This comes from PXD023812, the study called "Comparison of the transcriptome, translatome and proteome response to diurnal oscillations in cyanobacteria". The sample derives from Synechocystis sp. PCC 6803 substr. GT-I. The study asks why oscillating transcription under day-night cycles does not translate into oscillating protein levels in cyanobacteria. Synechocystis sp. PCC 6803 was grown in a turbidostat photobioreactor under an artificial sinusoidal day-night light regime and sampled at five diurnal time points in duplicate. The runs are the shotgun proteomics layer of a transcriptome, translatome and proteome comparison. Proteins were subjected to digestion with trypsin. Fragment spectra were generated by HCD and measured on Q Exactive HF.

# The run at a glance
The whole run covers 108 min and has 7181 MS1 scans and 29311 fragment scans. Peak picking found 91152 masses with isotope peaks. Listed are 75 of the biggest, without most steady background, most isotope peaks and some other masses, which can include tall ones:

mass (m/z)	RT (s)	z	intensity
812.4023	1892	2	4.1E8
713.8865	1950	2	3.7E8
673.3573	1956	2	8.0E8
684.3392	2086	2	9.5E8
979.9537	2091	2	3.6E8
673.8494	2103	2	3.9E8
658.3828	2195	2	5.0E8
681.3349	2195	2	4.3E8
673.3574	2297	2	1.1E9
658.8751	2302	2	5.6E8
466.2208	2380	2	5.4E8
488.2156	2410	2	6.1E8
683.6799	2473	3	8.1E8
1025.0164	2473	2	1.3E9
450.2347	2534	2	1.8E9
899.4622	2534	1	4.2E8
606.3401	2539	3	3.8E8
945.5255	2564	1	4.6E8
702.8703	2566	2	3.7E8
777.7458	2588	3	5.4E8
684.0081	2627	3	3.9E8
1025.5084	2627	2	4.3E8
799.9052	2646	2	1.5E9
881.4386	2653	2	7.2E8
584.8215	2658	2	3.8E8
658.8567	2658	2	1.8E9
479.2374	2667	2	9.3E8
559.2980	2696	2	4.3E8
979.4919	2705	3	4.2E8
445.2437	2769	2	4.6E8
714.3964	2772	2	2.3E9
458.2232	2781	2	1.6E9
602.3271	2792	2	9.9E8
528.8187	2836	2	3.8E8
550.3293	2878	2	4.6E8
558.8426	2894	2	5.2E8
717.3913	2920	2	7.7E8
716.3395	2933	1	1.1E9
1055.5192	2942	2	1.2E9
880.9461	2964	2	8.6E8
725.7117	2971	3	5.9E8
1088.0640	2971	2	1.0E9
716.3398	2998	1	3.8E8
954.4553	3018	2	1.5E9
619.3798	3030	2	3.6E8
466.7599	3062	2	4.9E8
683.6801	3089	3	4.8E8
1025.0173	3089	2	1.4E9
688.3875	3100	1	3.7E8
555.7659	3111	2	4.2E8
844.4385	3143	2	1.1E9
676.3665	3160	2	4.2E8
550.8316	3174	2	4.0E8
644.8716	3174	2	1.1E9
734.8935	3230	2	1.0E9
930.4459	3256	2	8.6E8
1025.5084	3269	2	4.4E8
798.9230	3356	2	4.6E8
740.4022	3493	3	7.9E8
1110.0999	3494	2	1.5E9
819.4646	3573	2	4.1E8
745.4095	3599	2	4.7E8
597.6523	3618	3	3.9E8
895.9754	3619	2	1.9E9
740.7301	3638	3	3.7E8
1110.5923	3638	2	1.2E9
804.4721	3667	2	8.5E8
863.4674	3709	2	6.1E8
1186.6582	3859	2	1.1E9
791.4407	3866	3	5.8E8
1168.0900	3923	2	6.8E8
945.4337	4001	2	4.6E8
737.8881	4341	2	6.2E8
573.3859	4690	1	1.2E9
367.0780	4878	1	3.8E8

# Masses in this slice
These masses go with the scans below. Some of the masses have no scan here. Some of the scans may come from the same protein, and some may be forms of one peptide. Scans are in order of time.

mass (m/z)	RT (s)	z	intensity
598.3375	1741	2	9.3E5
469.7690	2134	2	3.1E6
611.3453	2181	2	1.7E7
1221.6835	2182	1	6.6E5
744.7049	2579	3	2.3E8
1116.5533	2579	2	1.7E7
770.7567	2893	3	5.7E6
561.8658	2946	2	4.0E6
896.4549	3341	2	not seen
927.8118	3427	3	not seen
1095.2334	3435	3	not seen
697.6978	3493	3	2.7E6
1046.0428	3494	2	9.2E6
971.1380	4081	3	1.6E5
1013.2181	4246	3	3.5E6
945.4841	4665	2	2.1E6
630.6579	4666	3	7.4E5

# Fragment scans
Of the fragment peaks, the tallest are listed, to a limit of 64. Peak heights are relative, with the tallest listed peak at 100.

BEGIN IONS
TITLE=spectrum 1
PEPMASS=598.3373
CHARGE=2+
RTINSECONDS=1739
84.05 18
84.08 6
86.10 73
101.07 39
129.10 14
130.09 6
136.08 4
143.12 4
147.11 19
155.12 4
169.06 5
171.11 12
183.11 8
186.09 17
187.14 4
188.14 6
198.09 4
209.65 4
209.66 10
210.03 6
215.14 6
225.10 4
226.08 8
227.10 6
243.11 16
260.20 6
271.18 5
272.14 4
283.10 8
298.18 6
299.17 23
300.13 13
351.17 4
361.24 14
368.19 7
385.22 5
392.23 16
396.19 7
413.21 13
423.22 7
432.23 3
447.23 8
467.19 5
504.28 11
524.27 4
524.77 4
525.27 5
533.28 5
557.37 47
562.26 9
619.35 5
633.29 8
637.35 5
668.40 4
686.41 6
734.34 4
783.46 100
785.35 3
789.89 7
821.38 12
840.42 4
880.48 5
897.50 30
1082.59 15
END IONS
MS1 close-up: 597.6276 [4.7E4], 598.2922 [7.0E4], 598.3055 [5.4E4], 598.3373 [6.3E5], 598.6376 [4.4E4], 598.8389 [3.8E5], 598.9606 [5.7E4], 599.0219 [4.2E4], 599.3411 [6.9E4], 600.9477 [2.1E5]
Annotation:
mz,ion
147.11,y1
260.20,y2
361.24,y3
557.37,y5
686.41,y6
783.46,y7
392.23,y7++
897.50,y8
1082.59,y10
171.11,b2
299.17,b3
413.21,b4
129.10,y1-H2O
130.09,y1-NH3
668.40,y6-H2O
880.48,y8-NH3
504.28,y9-H2O++
533.28,y10-NH3++
396.19,b4-NH3
143.12,a2
271.18,a3
385.22,a4
186.09,internal GQ
187.14,internal TI-CO
215.14,internal TI
227.10,internal PE
243.11,internal QN
298.18,internal PVT
300.13,internal GQN
423.22,internal PEPV
524.27,internal PEPVT
637.35,internal PEPVTI
84.05,Imm-E-H2O
84.08,Imm-K-NH3
86.10,Imm-L/I
101.07,Imm-Q
Possible sequences:
1) IGQNPEPVTIK	0.99
Source protein: Photosystem I reaction center subunit II (psaD, P19569)

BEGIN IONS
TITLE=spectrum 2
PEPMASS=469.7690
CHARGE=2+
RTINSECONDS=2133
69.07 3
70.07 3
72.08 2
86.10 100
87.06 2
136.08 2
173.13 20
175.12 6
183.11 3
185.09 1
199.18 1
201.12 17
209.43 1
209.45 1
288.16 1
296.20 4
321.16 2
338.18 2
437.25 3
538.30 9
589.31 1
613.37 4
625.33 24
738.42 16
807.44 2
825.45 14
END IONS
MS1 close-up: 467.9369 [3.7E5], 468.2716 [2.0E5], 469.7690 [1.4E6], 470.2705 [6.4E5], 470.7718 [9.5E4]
Annotation:
mz,ion
175.12,y1
338.18,y2
437.25,y3
538.30,y4
625.33,y5
738.42,y6
825.45,y7
201.12,b2
321.16,y2-NH3
807.44,y7-H2O
183.11,b2-H2O
296.20,b3-H2O
173.13,a2
288.16,internal SLS
72.08,Imm-V
86.10,Imm-L/I
136.08,Imm-Y
Possible sequences:
1) ISLSTVYR	0.99
Source protein: Ferric uptake regulation protein (fur, P74739)

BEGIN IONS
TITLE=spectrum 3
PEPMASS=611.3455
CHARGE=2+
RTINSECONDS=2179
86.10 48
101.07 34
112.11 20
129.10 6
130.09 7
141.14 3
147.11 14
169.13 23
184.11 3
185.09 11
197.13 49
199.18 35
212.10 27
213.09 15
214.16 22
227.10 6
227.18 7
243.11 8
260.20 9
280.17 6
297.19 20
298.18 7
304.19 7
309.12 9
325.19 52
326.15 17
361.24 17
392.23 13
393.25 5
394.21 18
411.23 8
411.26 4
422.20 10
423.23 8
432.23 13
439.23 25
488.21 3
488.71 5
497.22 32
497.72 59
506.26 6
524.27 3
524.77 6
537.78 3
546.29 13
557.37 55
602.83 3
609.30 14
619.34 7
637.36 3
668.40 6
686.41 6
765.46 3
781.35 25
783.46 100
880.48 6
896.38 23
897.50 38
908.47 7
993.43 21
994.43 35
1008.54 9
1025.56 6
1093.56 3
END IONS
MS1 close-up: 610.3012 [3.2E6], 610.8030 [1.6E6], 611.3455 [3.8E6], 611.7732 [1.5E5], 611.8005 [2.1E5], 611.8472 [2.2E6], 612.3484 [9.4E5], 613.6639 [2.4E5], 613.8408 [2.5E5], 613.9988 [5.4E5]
Compared with scan 1, the neutral mass is about 26.02 Da heavier. Recurring here: that scan's y1, y2, y3, y5, y6, y7, y7++ and y8. Moved by the same mass: that scan's b2 to 197.13, b3 to 325.19, b4 to 439.23.
Annotation:
mz,ion
147.11,y1
260.20,y2
361.24,y3
557.37,y5
686.41,y6
783.46,y7
392.23,y7++
897.50,y8
1025.56,y9
197.13,b2
325.19,b3
439.23,b4
129.10,y1-H2O
130.09,y1-NH3
668.40,y6-H2O
765.46,y7-H2O
880.48,y8-NH3
1008.54,y9-NH3
422.20,b4-NH3
112.11,a1
169.13,a2
297.19,a3
411.23,a4
602.83,prec-NH3++
184.11,internal NP-CO
212.10,internal NP
227.10,internal PE
243.11,internal QN
280.17,internal PVT-H2O
298.18,internal PVT
411.26,internal PVTI
423.23,internal PEPV
524.27,internal PEPVT
637.36,internal PEPVTI
86.10,Imm-L/I
101.07,Imm-Q
Possible sequences:
1) (+26)-IGQNPEPVTIK	0.85
Source protein: Photosystem I reaction center subunit II (psaD, P19569)

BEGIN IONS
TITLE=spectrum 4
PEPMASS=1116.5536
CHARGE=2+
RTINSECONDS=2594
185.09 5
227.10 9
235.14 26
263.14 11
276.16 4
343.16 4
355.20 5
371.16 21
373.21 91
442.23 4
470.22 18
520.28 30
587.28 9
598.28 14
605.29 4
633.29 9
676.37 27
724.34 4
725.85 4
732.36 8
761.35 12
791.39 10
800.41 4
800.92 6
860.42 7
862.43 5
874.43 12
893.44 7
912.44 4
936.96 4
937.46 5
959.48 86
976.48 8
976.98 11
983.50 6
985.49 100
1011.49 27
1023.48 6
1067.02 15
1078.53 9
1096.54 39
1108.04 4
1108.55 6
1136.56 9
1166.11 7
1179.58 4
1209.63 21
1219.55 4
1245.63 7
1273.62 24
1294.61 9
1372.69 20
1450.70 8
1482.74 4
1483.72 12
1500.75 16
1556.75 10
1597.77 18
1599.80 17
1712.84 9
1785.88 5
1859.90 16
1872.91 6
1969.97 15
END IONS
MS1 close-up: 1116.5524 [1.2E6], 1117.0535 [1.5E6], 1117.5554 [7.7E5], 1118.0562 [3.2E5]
Annotation:
mz,ion
276.16,y2
373.21,y3
520.28,y4
676.37,y6
791.39,y7
862.43,y8
959.48,y9
1096.54,y10
1209.63,y11
1372.69,y12
1500.75,y13
1599.80,y14
800.41,y14++
1785.88,y16
893.44,y16++
1872.91,y17
936.96,y17++
1969.97,y18
985.49,y18++
1067.02,y19++
263.14,b2
633.29,b6
732.36,b7
860.42,b8
1023.48,b9
1136.56,b10
1273.62,b11
1556.75,b14
1712.84,b16
1859.90,b17
355.20,y3-H2O
1078.53,y10-H2O
1482.74,y13-H2O
1483.72,y13-NH3
976.48,y18-H2O++
976.98,y18-NH3++
235.14,a2
605.29,a6
1245.63,a11
1108.04,prec-NH3++
185.09,internal PS
227.10,internal PE
343.16,internal ADGV
371.16,internal PSGE
470.22,internal PSGEV
587.28,internal PADGVF
598.28,internal PSGEVQ
800.92,y14++ M+1
937.46,y17++ M+1
1108.55,prec-NH3++ M+1
Possible sequences:
1) VYPSGEVQYLHPADGVFPEK	0.99
Source protein: Photosystem I reaction center subunit II (psaD, P19569)

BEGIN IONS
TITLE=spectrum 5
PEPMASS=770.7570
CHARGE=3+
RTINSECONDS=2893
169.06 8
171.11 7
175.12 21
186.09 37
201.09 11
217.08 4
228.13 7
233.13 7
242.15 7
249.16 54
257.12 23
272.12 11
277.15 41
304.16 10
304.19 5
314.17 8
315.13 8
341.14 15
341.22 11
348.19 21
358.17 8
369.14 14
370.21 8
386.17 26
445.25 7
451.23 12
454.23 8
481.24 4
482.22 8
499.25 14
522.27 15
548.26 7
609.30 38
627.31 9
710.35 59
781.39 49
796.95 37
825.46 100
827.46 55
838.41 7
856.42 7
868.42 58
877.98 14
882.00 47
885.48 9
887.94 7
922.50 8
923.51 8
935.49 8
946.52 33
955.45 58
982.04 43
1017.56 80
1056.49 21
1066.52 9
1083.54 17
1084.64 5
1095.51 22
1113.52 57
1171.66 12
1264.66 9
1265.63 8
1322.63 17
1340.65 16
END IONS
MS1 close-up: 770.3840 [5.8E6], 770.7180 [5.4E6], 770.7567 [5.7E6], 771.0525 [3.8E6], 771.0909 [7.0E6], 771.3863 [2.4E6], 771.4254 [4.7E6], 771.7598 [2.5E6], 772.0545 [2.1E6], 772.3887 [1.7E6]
Annotation:
mz,ion
175.12,y1
885.48,y9
796.95,y15++
825.46,y16++
882.00,y17++
946.52,y18++
982.04,y19++
1017.56,y20++
277.15,b2
348.19,b3
249.16,a2
272.12,internal AAE
314.17,internal AEL
Possible sequences:
1) YLAAELGPQNIRVN(deam)GISAGPIR	0.70
Source protein: Enoyl-[acyl-carrier-protein] reductase [NADH] FabI (fabI, P73016), if the peptide is right

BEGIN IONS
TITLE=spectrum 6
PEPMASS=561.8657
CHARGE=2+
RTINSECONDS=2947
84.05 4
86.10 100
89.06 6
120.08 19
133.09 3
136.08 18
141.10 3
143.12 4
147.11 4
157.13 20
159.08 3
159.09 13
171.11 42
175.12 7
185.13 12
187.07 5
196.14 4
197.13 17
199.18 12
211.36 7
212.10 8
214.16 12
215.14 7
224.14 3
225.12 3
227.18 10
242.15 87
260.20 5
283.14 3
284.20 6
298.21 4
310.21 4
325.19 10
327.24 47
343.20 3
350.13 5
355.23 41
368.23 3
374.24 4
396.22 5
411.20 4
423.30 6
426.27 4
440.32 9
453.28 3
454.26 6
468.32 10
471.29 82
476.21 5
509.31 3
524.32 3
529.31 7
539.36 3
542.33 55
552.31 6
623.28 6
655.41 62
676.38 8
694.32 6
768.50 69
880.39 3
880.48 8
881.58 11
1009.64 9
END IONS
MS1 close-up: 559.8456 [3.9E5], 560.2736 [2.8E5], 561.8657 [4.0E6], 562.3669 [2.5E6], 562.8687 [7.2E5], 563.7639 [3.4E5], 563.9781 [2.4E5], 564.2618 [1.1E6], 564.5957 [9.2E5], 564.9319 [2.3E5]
Annotation:
mz,ion
147.11,y1
260.20,y2
374.24,y3
471.29,y4
542.33,y5
655.41,y6
768.50,y7
881.58,y8
1009.64,y10
171.11,b2
242.15,b3
355.23,b4
468.32,b5
453.28,y4-H2O
454.26,y4-NH3
224.14,b3-H2O
143.12,a2
214.16,a3
327.24,a4
440.32,a5
157.13,internal AI-CO
185.13,internal AI
199.18,internal II-CO
212.10,internal PN
227.18,internal II
283.14,internal APN
298.21,internal AII
325.19,internal PNL
396.22,internal LAPN
86.10,Imm-L/I
Possible sequences:
1) LGAIILAPNLK	0.99
Source protein: Phosphate acyltransferase (plsX, P73950)

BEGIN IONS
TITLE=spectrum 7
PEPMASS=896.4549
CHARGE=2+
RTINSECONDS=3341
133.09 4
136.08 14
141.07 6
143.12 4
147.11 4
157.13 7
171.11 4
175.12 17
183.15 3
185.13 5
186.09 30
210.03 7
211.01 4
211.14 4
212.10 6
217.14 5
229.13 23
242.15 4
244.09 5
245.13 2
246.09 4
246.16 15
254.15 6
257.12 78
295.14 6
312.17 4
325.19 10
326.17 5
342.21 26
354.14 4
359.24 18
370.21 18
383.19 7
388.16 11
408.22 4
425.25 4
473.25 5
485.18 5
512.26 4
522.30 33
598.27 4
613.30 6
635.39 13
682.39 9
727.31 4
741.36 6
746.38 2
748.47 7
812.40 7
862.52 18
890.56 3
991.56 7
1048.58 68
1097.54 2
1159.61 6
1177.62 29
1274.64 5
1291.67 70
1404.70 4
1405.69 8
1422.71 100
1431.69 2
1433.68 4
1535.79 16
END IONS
Annotation:
mz,ion
175.12,y1
246.16,y2
359.24,y3
522.30,y4
635.39,y5
748.47,y6
862.52,y7
991.56,y8
1048.58,y9
1177.62,y10
1291.67,y11
1422.71,y12
1535.79,y13
186.09,b3
257.12,b4
370.21,b5
1433.68,b14
229.13,y2-NH3
342.21,y3-NH3
1159.61,y10-H2O
1274.64,y11-NH3
1404.70,y12-H2O
1405.69,y12-NH3
598.27,b7-NH3
727.31,b8-NH3
157.13,internal AI-CO
185.13,internal AI
217.14,internal IM-CO
244.09,internal NE
245.13,internal IM
246.09,internal MN
136.08,Imm-Y
Possible sequences:
1) GGAAIMNEGENLLYLAR	0.99
Source protein: Photosystem I reaction center subunit II (psaD, P19569)

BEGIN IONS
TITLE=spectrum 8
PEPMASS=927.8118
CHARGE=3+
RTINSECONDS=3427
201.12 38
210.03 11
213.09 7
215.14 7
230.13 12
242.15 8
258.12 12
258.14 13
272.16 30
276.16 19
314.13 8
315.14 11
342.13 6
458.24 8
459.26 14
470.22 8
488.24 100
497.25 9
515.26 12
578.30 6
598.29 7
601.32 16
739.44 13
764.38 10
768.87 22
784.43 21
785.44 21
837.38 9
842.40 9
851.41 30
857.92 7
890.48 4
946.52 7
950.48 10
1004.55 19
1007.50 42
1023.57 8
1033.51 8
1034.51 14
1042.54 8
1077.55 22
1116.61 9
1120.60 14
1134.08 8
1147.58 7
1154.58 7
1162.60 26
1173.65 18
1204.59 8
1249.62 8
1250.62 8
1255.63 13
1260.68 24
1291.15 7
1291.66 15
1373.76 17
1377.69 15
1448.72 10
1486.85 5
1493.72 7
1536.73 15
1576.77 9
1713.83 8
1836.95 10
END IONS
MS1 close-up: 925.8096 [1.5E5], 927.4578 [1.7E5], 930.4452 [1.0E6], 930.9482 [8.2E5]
Annotation:
mz,ion
276.16,y2
488.24,y4
601.32,y5
764.38,y6
851.41,y7
950.48,y8
1007.50,y9
1120.60,y10
1249.62,y11
1377.69,y13
1448.72,y14
1576.77,y15
1713.83,y16
1077.55,y20++
1134.08,y21++
1162.60,y22++
1255.63,y23++
1291.15,y24++
201.12,b2
272.16,b3
458.24,b4
515.26,b5
1147.58,b22++
258.14,y2-H2O
470.22,y4-H2O
1033.51,y19-NH3++
497.25,b5-H2O
213.09,internal PD
230.13,internal AW-CO
242.15,internal QL
258.12,internal AW
315.14,internal AWG
342.13,internal PDE
1250.62,y11 M+1
Possible sequences:
1) SIAWGIAQQLHQAGAEIGVSYLPDEK	0.99
Source protein: Enoyl-[acyl-carrier-protein] reductase [NADH] FabI (fabI, P73016)

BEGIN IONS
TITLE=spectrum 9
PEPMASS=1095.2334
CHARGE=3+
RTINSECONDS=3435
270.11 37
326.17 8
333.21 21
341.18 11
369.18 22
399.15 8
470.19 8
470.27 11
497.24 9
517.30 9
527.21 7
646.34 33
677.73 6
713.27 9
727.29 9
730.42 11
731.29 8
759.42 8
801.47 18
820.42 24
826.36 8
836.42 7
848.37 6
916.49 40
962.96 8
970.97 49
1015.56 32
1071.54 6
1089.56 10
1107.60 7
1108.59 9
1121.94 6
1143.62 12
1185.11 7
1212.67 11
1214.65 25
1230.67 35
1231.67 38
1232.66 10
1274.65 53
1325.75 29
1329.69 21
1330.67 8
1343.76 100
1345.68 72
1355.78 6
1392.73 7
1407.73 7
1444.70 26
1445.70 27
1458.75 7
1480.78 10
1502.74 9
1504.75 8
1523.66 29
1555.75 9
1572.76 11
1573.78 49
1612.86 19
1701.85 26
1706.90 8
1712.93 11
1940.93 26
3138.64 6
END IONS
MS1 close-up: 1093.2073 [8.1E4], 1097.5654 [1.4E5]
Annotation:
mz,ion
333.21,y3
470.27,y4
730.42,y6
801.47,y7
916.49,y8
1015.56,y9
1143.62,y10
1214.65,y11
1329.69,y12
1444.70,y13
1572.76,y14
836.42,y15++
1940.93,y18
970.97,y18++
1232.66,y23++
820.42,b7
1230.67,b11
1343.76,b12
1612.86,b15
1407.73,b26++
1555.75,y14-NH3
326.17,b3-H2O
1212.67,b11-H2O
1325.75,b12-H2O
1089.56,prec-NH3+++
270.11,internal PGD
369.18,internal PGDV
497.24,internal PGDVQ
1231.67,b11 M+1
1445.70,y13 M+1
Possible sequences:
1) ELTEPLHPTLVLPGDVQDDAQVDALFHSVK	0.99
Source protein: Enoyl-[acyl-carrier-protein] reductase [NADH] FabI (fabI, P73016)

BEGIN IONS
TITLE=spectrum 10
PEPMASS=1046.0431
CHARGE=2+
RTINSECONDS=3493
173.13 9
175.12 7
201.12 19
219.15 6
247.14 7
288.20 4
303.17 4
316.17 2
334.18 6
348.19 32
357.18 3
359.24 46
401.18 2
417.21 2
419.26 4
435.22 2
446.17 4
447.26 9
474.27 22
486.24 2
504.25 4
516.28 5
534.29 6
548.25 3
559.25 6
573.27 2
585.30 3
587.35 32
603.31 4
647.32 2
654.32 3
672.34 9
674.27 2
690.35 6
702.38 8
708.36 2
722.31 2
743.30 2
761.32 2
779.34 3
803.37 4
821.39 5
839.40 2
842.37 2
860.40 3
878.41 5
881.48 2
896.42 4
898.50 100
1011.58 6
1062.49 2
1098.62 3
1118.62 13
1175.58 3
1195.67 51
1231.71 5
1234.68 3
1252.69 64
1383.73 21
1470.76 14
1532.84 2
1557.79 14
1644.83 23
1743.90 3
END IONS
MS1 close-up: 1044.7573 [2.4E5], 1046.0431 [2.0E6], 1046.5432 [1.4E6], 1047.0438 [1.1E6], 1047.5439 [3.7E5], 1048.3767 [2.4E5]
Annotation:
mz,ion
175.12,y1
288.20,y2
1118.62,y9
1231.71,y10
1532.84,y13
446.17,b4
559.25,b5
674.27,b6
761.32,b7
743.30,b7-H2O
842.37,b8-H2O
Possible sequences:
1) (pyro)-QGYNLDSVLPKDEVVYLR	0.90
Source protein: Cyanophycin synthetase (cphA, P73833)
Likely also present: TVFVSSSMGPSIPVDINALR, charge 2, m/z 1045.55; its peaks: b2 201.12, b3 348.19, y3 359.24, b4 447.26, b5 534.29, b7 708.36, b8 839.40, b9 896.42

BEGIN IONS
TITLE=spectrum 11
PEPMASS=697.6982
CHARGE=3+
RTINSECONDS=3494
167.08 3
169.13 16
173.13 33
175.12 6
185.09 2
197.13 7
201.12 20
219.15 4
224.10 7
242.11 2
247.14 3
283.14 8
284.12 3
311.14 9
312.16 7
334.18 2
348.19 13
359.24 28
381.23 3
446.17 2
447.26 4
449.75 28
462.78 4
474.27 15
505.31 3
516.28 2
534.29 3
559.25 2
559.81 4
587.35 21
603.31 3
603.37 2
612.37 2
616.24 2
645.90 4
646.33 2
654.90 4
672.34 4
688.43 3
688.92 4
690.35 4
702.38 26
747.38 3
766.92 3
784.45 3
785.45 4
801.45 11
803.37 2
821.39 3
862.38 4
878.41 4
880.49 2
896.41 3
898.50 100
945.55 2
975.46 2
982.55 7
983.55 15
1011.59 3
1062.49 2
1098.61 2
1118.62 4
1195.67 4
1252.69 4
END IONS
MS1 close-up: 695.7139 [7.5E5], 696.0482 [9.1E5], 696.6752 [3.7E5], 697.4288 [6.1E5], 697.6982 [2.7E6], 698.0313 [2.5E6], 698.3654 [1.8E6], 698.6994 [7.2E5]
Annotation:
mz,ion
175.12,y1
359.24,y3
201.12,b2
348.19,b3
447.26,b4
534.29,b5
896.41,b9
880.49,y8-NH3
516.28,b5-H2O
603.31,b6-H2O
690.35,b7-H2O
821.39,b8-H2O
878.41,b9-H2O
975.46,b10-H2O
1062.49,b11-H2O
173.13,a2
224.10,internal GPS-H2O
242.11,internal GPS
312.16,internal PVD
334.18,internal FVS
Possible sequences:
1) TVFVSSSMGPSIPVDINALR isolated at M+1	0.85
Source protein: Large ribosomal subunit protein uL1 (rplA, P36236)

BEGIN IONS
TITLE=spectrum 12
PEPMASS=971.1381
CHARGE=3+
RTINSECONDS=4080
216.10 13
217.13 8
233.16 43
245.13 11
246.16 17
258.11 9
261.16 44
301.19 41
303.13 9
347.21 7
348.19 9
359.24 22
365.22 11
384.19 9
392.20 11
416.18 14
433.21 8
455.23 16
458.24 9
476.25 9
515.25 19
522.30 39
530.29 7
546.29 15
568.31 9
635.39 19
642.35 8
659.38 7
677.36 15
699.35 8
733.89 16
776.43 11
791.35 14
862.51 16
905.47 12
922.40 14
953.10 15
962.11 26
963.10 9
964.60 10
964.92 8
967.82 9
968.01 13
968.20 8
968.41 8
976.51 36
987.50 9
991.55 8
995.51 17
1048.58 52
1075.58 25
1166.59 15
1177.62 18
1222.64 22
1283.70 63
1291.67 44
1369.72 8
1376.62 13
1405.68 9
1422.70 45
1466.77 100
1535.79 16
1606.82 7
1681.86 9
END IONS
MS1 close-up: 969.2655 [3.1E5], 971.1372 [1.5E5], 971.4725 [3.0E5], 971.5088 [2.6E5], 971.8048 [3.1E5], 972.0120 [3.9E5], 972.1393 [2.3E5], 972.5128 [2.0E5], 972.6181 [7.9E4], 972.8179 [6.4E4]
Compared with scan 7, the neutral mass is about 1119.50 Da heavier. Shared peaks include that scan's y5, y7, y8, y9, y10, y11, y12 and y13. Shifted by that mass: that scan's b4 to 1376.62 (b14 here).
Annotation:
mz,ion
246.16,y2
359.24,y3
522.30,y4
635.39,y5
862.51,y7
991.55,y8
1048.58,y9
1177.62,y10
1291.67,y11
1422.70,y12
1535.79,y13
1606.82,y14
995.51,y19++
416.18,b4
515.25,b5
791.35,b7
922.40,b8
1376.62,b14
1405.68,y12-NH3
216.10,internal TGG
348.19,internal YLA
384.19,internal PTGGA
455.23,internal PTGGAA
Possible sequences:
1) ASEQVFEMPTGGAAIMNEGENLLYLAR	0.99
Source protein: Photosystem I reaction center subunit II (psaD, P19569)

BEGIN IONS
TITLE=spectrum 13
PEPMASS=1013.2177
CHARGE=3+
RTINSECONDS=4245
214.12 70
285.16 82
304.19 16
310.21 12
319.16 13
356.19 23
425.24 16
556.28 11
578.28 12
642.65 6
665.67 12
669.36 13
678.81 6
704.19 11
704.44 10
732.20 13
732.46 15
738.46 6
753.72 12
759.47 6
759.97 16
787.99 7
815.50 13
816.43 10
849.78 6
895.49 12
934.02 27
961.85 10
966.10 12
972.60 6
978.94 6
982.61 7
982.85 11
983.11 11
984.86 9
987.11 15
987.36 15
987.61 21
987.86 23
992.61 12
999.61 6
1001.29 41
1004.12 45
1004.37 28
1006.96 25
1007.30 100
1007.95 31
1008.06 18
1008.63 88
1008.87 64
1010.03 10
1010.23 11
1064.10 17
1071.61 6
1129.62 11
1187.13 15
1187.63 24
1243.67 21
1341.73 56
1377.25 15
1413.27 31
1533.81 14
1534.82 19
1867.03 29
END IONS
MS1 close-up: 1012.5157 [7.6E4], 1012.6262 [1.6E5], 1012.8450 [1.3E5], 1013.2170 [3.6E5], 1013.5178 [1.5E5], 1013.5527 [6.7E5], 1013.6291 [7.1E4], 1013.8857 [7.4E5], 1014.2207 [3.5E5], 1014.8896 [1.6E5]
Annotation:
mz,ion
319.16,y3
578.28,y6
1071.61,y11
1867.03,y19
934.02,y19++
1064.10,y21++
1129.62,y22++
1187.13,y23++
1243.67,y24++
1341.73,y26++
1377.25,y27++
214.12,b2
285.16,b3
356.19,b4
310.21,internal PVL
425.24,internal PVLD
556.28,internal PVLDM
669.36,internal PVLDML
1187.63,y23++ M+1
Possible sequences:
1) NVAAPVLDMLFPSGTPSRIPILAVTGTN(deam)GK	0.85
Source protein: Cyanophycin synthetase (cphA, P73833)

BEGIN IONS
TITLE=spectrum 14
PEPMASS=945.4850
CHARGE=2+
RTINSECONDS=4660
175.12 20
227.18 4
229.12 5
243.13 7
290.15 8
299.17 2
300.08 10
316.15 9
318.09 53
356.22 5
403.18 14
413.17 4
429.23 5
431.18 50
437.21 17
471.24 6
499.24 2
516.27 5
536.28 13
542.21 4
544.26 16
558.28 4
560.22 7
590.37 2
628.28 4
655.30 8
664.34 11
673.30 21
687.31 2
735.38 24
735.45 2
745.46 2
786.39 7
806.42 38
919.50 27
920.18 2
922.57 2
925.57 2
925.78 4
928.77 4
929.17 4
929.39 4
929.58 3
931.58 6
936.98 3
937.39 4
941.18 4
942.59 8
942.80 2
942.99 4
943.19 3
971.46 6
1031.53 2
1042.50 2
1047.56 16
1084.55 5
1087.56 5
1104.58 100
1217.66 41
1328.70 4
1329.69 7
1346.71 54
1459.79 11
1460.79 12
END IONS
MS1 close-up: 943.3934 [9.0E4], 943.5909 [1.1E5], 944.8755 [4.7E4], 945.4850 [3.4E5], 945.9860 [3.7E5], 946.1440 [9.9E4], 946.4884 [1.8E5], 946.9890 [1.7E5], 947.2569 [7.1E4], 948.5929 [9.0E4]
Annotation:
mz,ion
175.12,y1
290.15,y2
437.21,y3
536.28,y4
664.34,y5
735.38,y6
806.42,y7
919.50,y8
1047.56,y9
1104.58,y10
1217.66,y11
1346.71,y12
1459.79,y13
318.09,b3
431.18,b4
544.26,b5
673.30,b6
786.39,b7
971.46,b9
1084.55,b10
1087.56,y10-NH3
1328.70,y12-H2O
1329.69,y12-NH3
300.08,b3-H2O
413.17,b4-H2O
655.30,b6-H2O
403.18,a4
516.27,a5
936.98,prec-NH3++
227.18,internal LI
229.12,internal DL
243.13,internal IE
299.17,internal LGQ
316.15,internal SDL
356.22,internal LIE
429.23,internal SDLI
471.24,internal DLIE
1460.79,y13 M+1
Possible sequences:
1) DSDLIELGQIAAQVFDR	0.99
Source protein: Cyanophycin synthetase (cphA, P73833)

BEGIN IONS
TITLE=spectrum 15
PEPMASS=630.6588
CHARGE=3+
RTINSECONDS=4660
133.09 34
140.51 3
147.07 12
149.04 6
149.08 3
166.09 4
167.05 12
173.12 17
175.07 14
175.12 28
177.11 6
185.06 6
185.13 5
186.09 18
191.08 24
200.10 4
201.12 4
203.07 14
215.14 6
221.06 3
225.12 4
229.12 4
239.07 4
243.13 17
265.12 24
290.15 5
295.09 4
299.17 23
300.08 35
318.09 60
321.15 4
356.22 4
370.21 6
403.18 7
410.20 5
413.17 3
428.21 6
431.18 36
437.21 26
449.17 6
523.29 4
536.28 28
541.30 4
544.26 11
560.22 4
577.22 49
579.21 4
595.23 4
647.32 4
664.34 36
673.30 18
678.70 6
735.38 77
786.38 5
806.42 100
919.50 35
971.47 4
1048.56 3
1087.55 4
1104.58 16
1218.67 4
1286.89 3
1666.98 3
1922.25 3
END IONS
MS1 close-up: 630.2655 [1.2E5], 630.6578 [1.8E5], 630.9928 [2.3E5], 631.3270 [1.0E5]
The same neutral mass as scan 14, in a different charge state and at about the same time. Shared peaks include that scan's y2, y3, y4, y5, y6, y7, y8 and y10.
Annotation:
mz,ion
175.12,y1
290.15,y2
437.21,y3
536.28,y4
664.34,y5
735.38,y6
806.42,y7
919.50,y8
1104.58,y10
203.07,b2
318.09,b3
431.18,b4
544.26,b5
673.30,b6
786.38,b7
971.47,b9
647.32,y5-NH3
1087.55,y10-NH3
185.06,b2-H2O
300.08,b3-H2O
413.17,b4-H2O
175.07,a2
403.18,a4
185.13,internal IA
186.09,internal GQ
200.10,internal AQ
201.12,internal DL-CO
215.14,internal IE-CO
225.12,internal IE-H2O
229.12,internal DL
243.13,internal IE
299.17,internal LGQ
356.22,internal LIE
370.21,internal GQIA
428.21,internal ELGQ
Possible sequences:
1) DSDLIELGQIAAQVFDR	0.99
Source protein: Cyanophycin synthetase (cphA, P73833)

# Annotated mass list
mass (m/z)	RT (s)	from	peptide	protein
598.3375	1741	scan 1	IGQNPEPVTIK	psaD
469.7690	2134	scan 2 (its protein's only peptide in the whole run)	ISLSTVYR	fur (rests on one peptide)
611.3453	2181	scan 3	(+26)-IGQNPEPVTIK	psaD
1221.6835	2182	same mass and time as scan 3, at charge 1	(+26)-IGQNPEPVTIK	psaD
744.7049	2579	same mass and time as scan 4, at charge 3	VYPSGEVQYLHPADGVFPEK	psaD
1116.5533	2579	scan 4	VYPSGEVQYLHPADGVFPEK	psaD
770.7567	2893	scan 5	YLAAELGPQNIRVN(deam)GISAGPIR (uncertain)	fabI, if the peptide is right
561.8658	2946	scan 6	LGAIILAPNLK	plsX
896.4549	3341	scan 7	GGAAIMNEGENLLYLAR	psaD
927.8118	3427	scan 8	SIAWGIAQQLHQAGAEIGVSYLPDEK	fabI
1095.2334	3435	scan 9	ELTEPLHPTLVLPGDVQDDAQVDALFHSVK	fabI
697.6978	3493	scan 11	TVFVSSSMGPSIPVDINALR isolated at M+1	rplA
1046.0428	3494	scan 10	(pyro)-QGYNLDSVLPKDEVVYLR	cphA
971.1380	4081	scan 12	ASEQVFEMPTGGAAIMNEGENLLYLAR	psaD
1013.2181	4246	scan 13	NVAAPVLDMLFPSGTPSRIPILAVTGTN(deam)GK	cphA
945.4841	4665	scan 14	DSDLIELGQIAAQVFDR	cphA
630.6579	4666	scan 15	DSDLIELGQIAAQVFDR	cphA

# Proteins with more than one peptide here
- Scans 1, 3, 4, 7 and 12: 4 peptides of Photosystem I reaction center subunit II (psaD, P19569). These scans cover residues 35-61, 88-107 and 122-132 of its 141 residues.
- Scans 8 and 9: 2 peptides of Enoyl-[acyl-carrier-protein] reductase [NADH] FabI (fabI, P73016). These scans cover residues 19-44 and 53-82 of its 258 residues. Scan 5 may belong here too.
- Scans 10, 13, 14 and 15: 3 peptides of Cyanophycin synthetase (cphA, P73833). These scans cover residues 373-390, 470-499 and 779-795 of its 873 residues.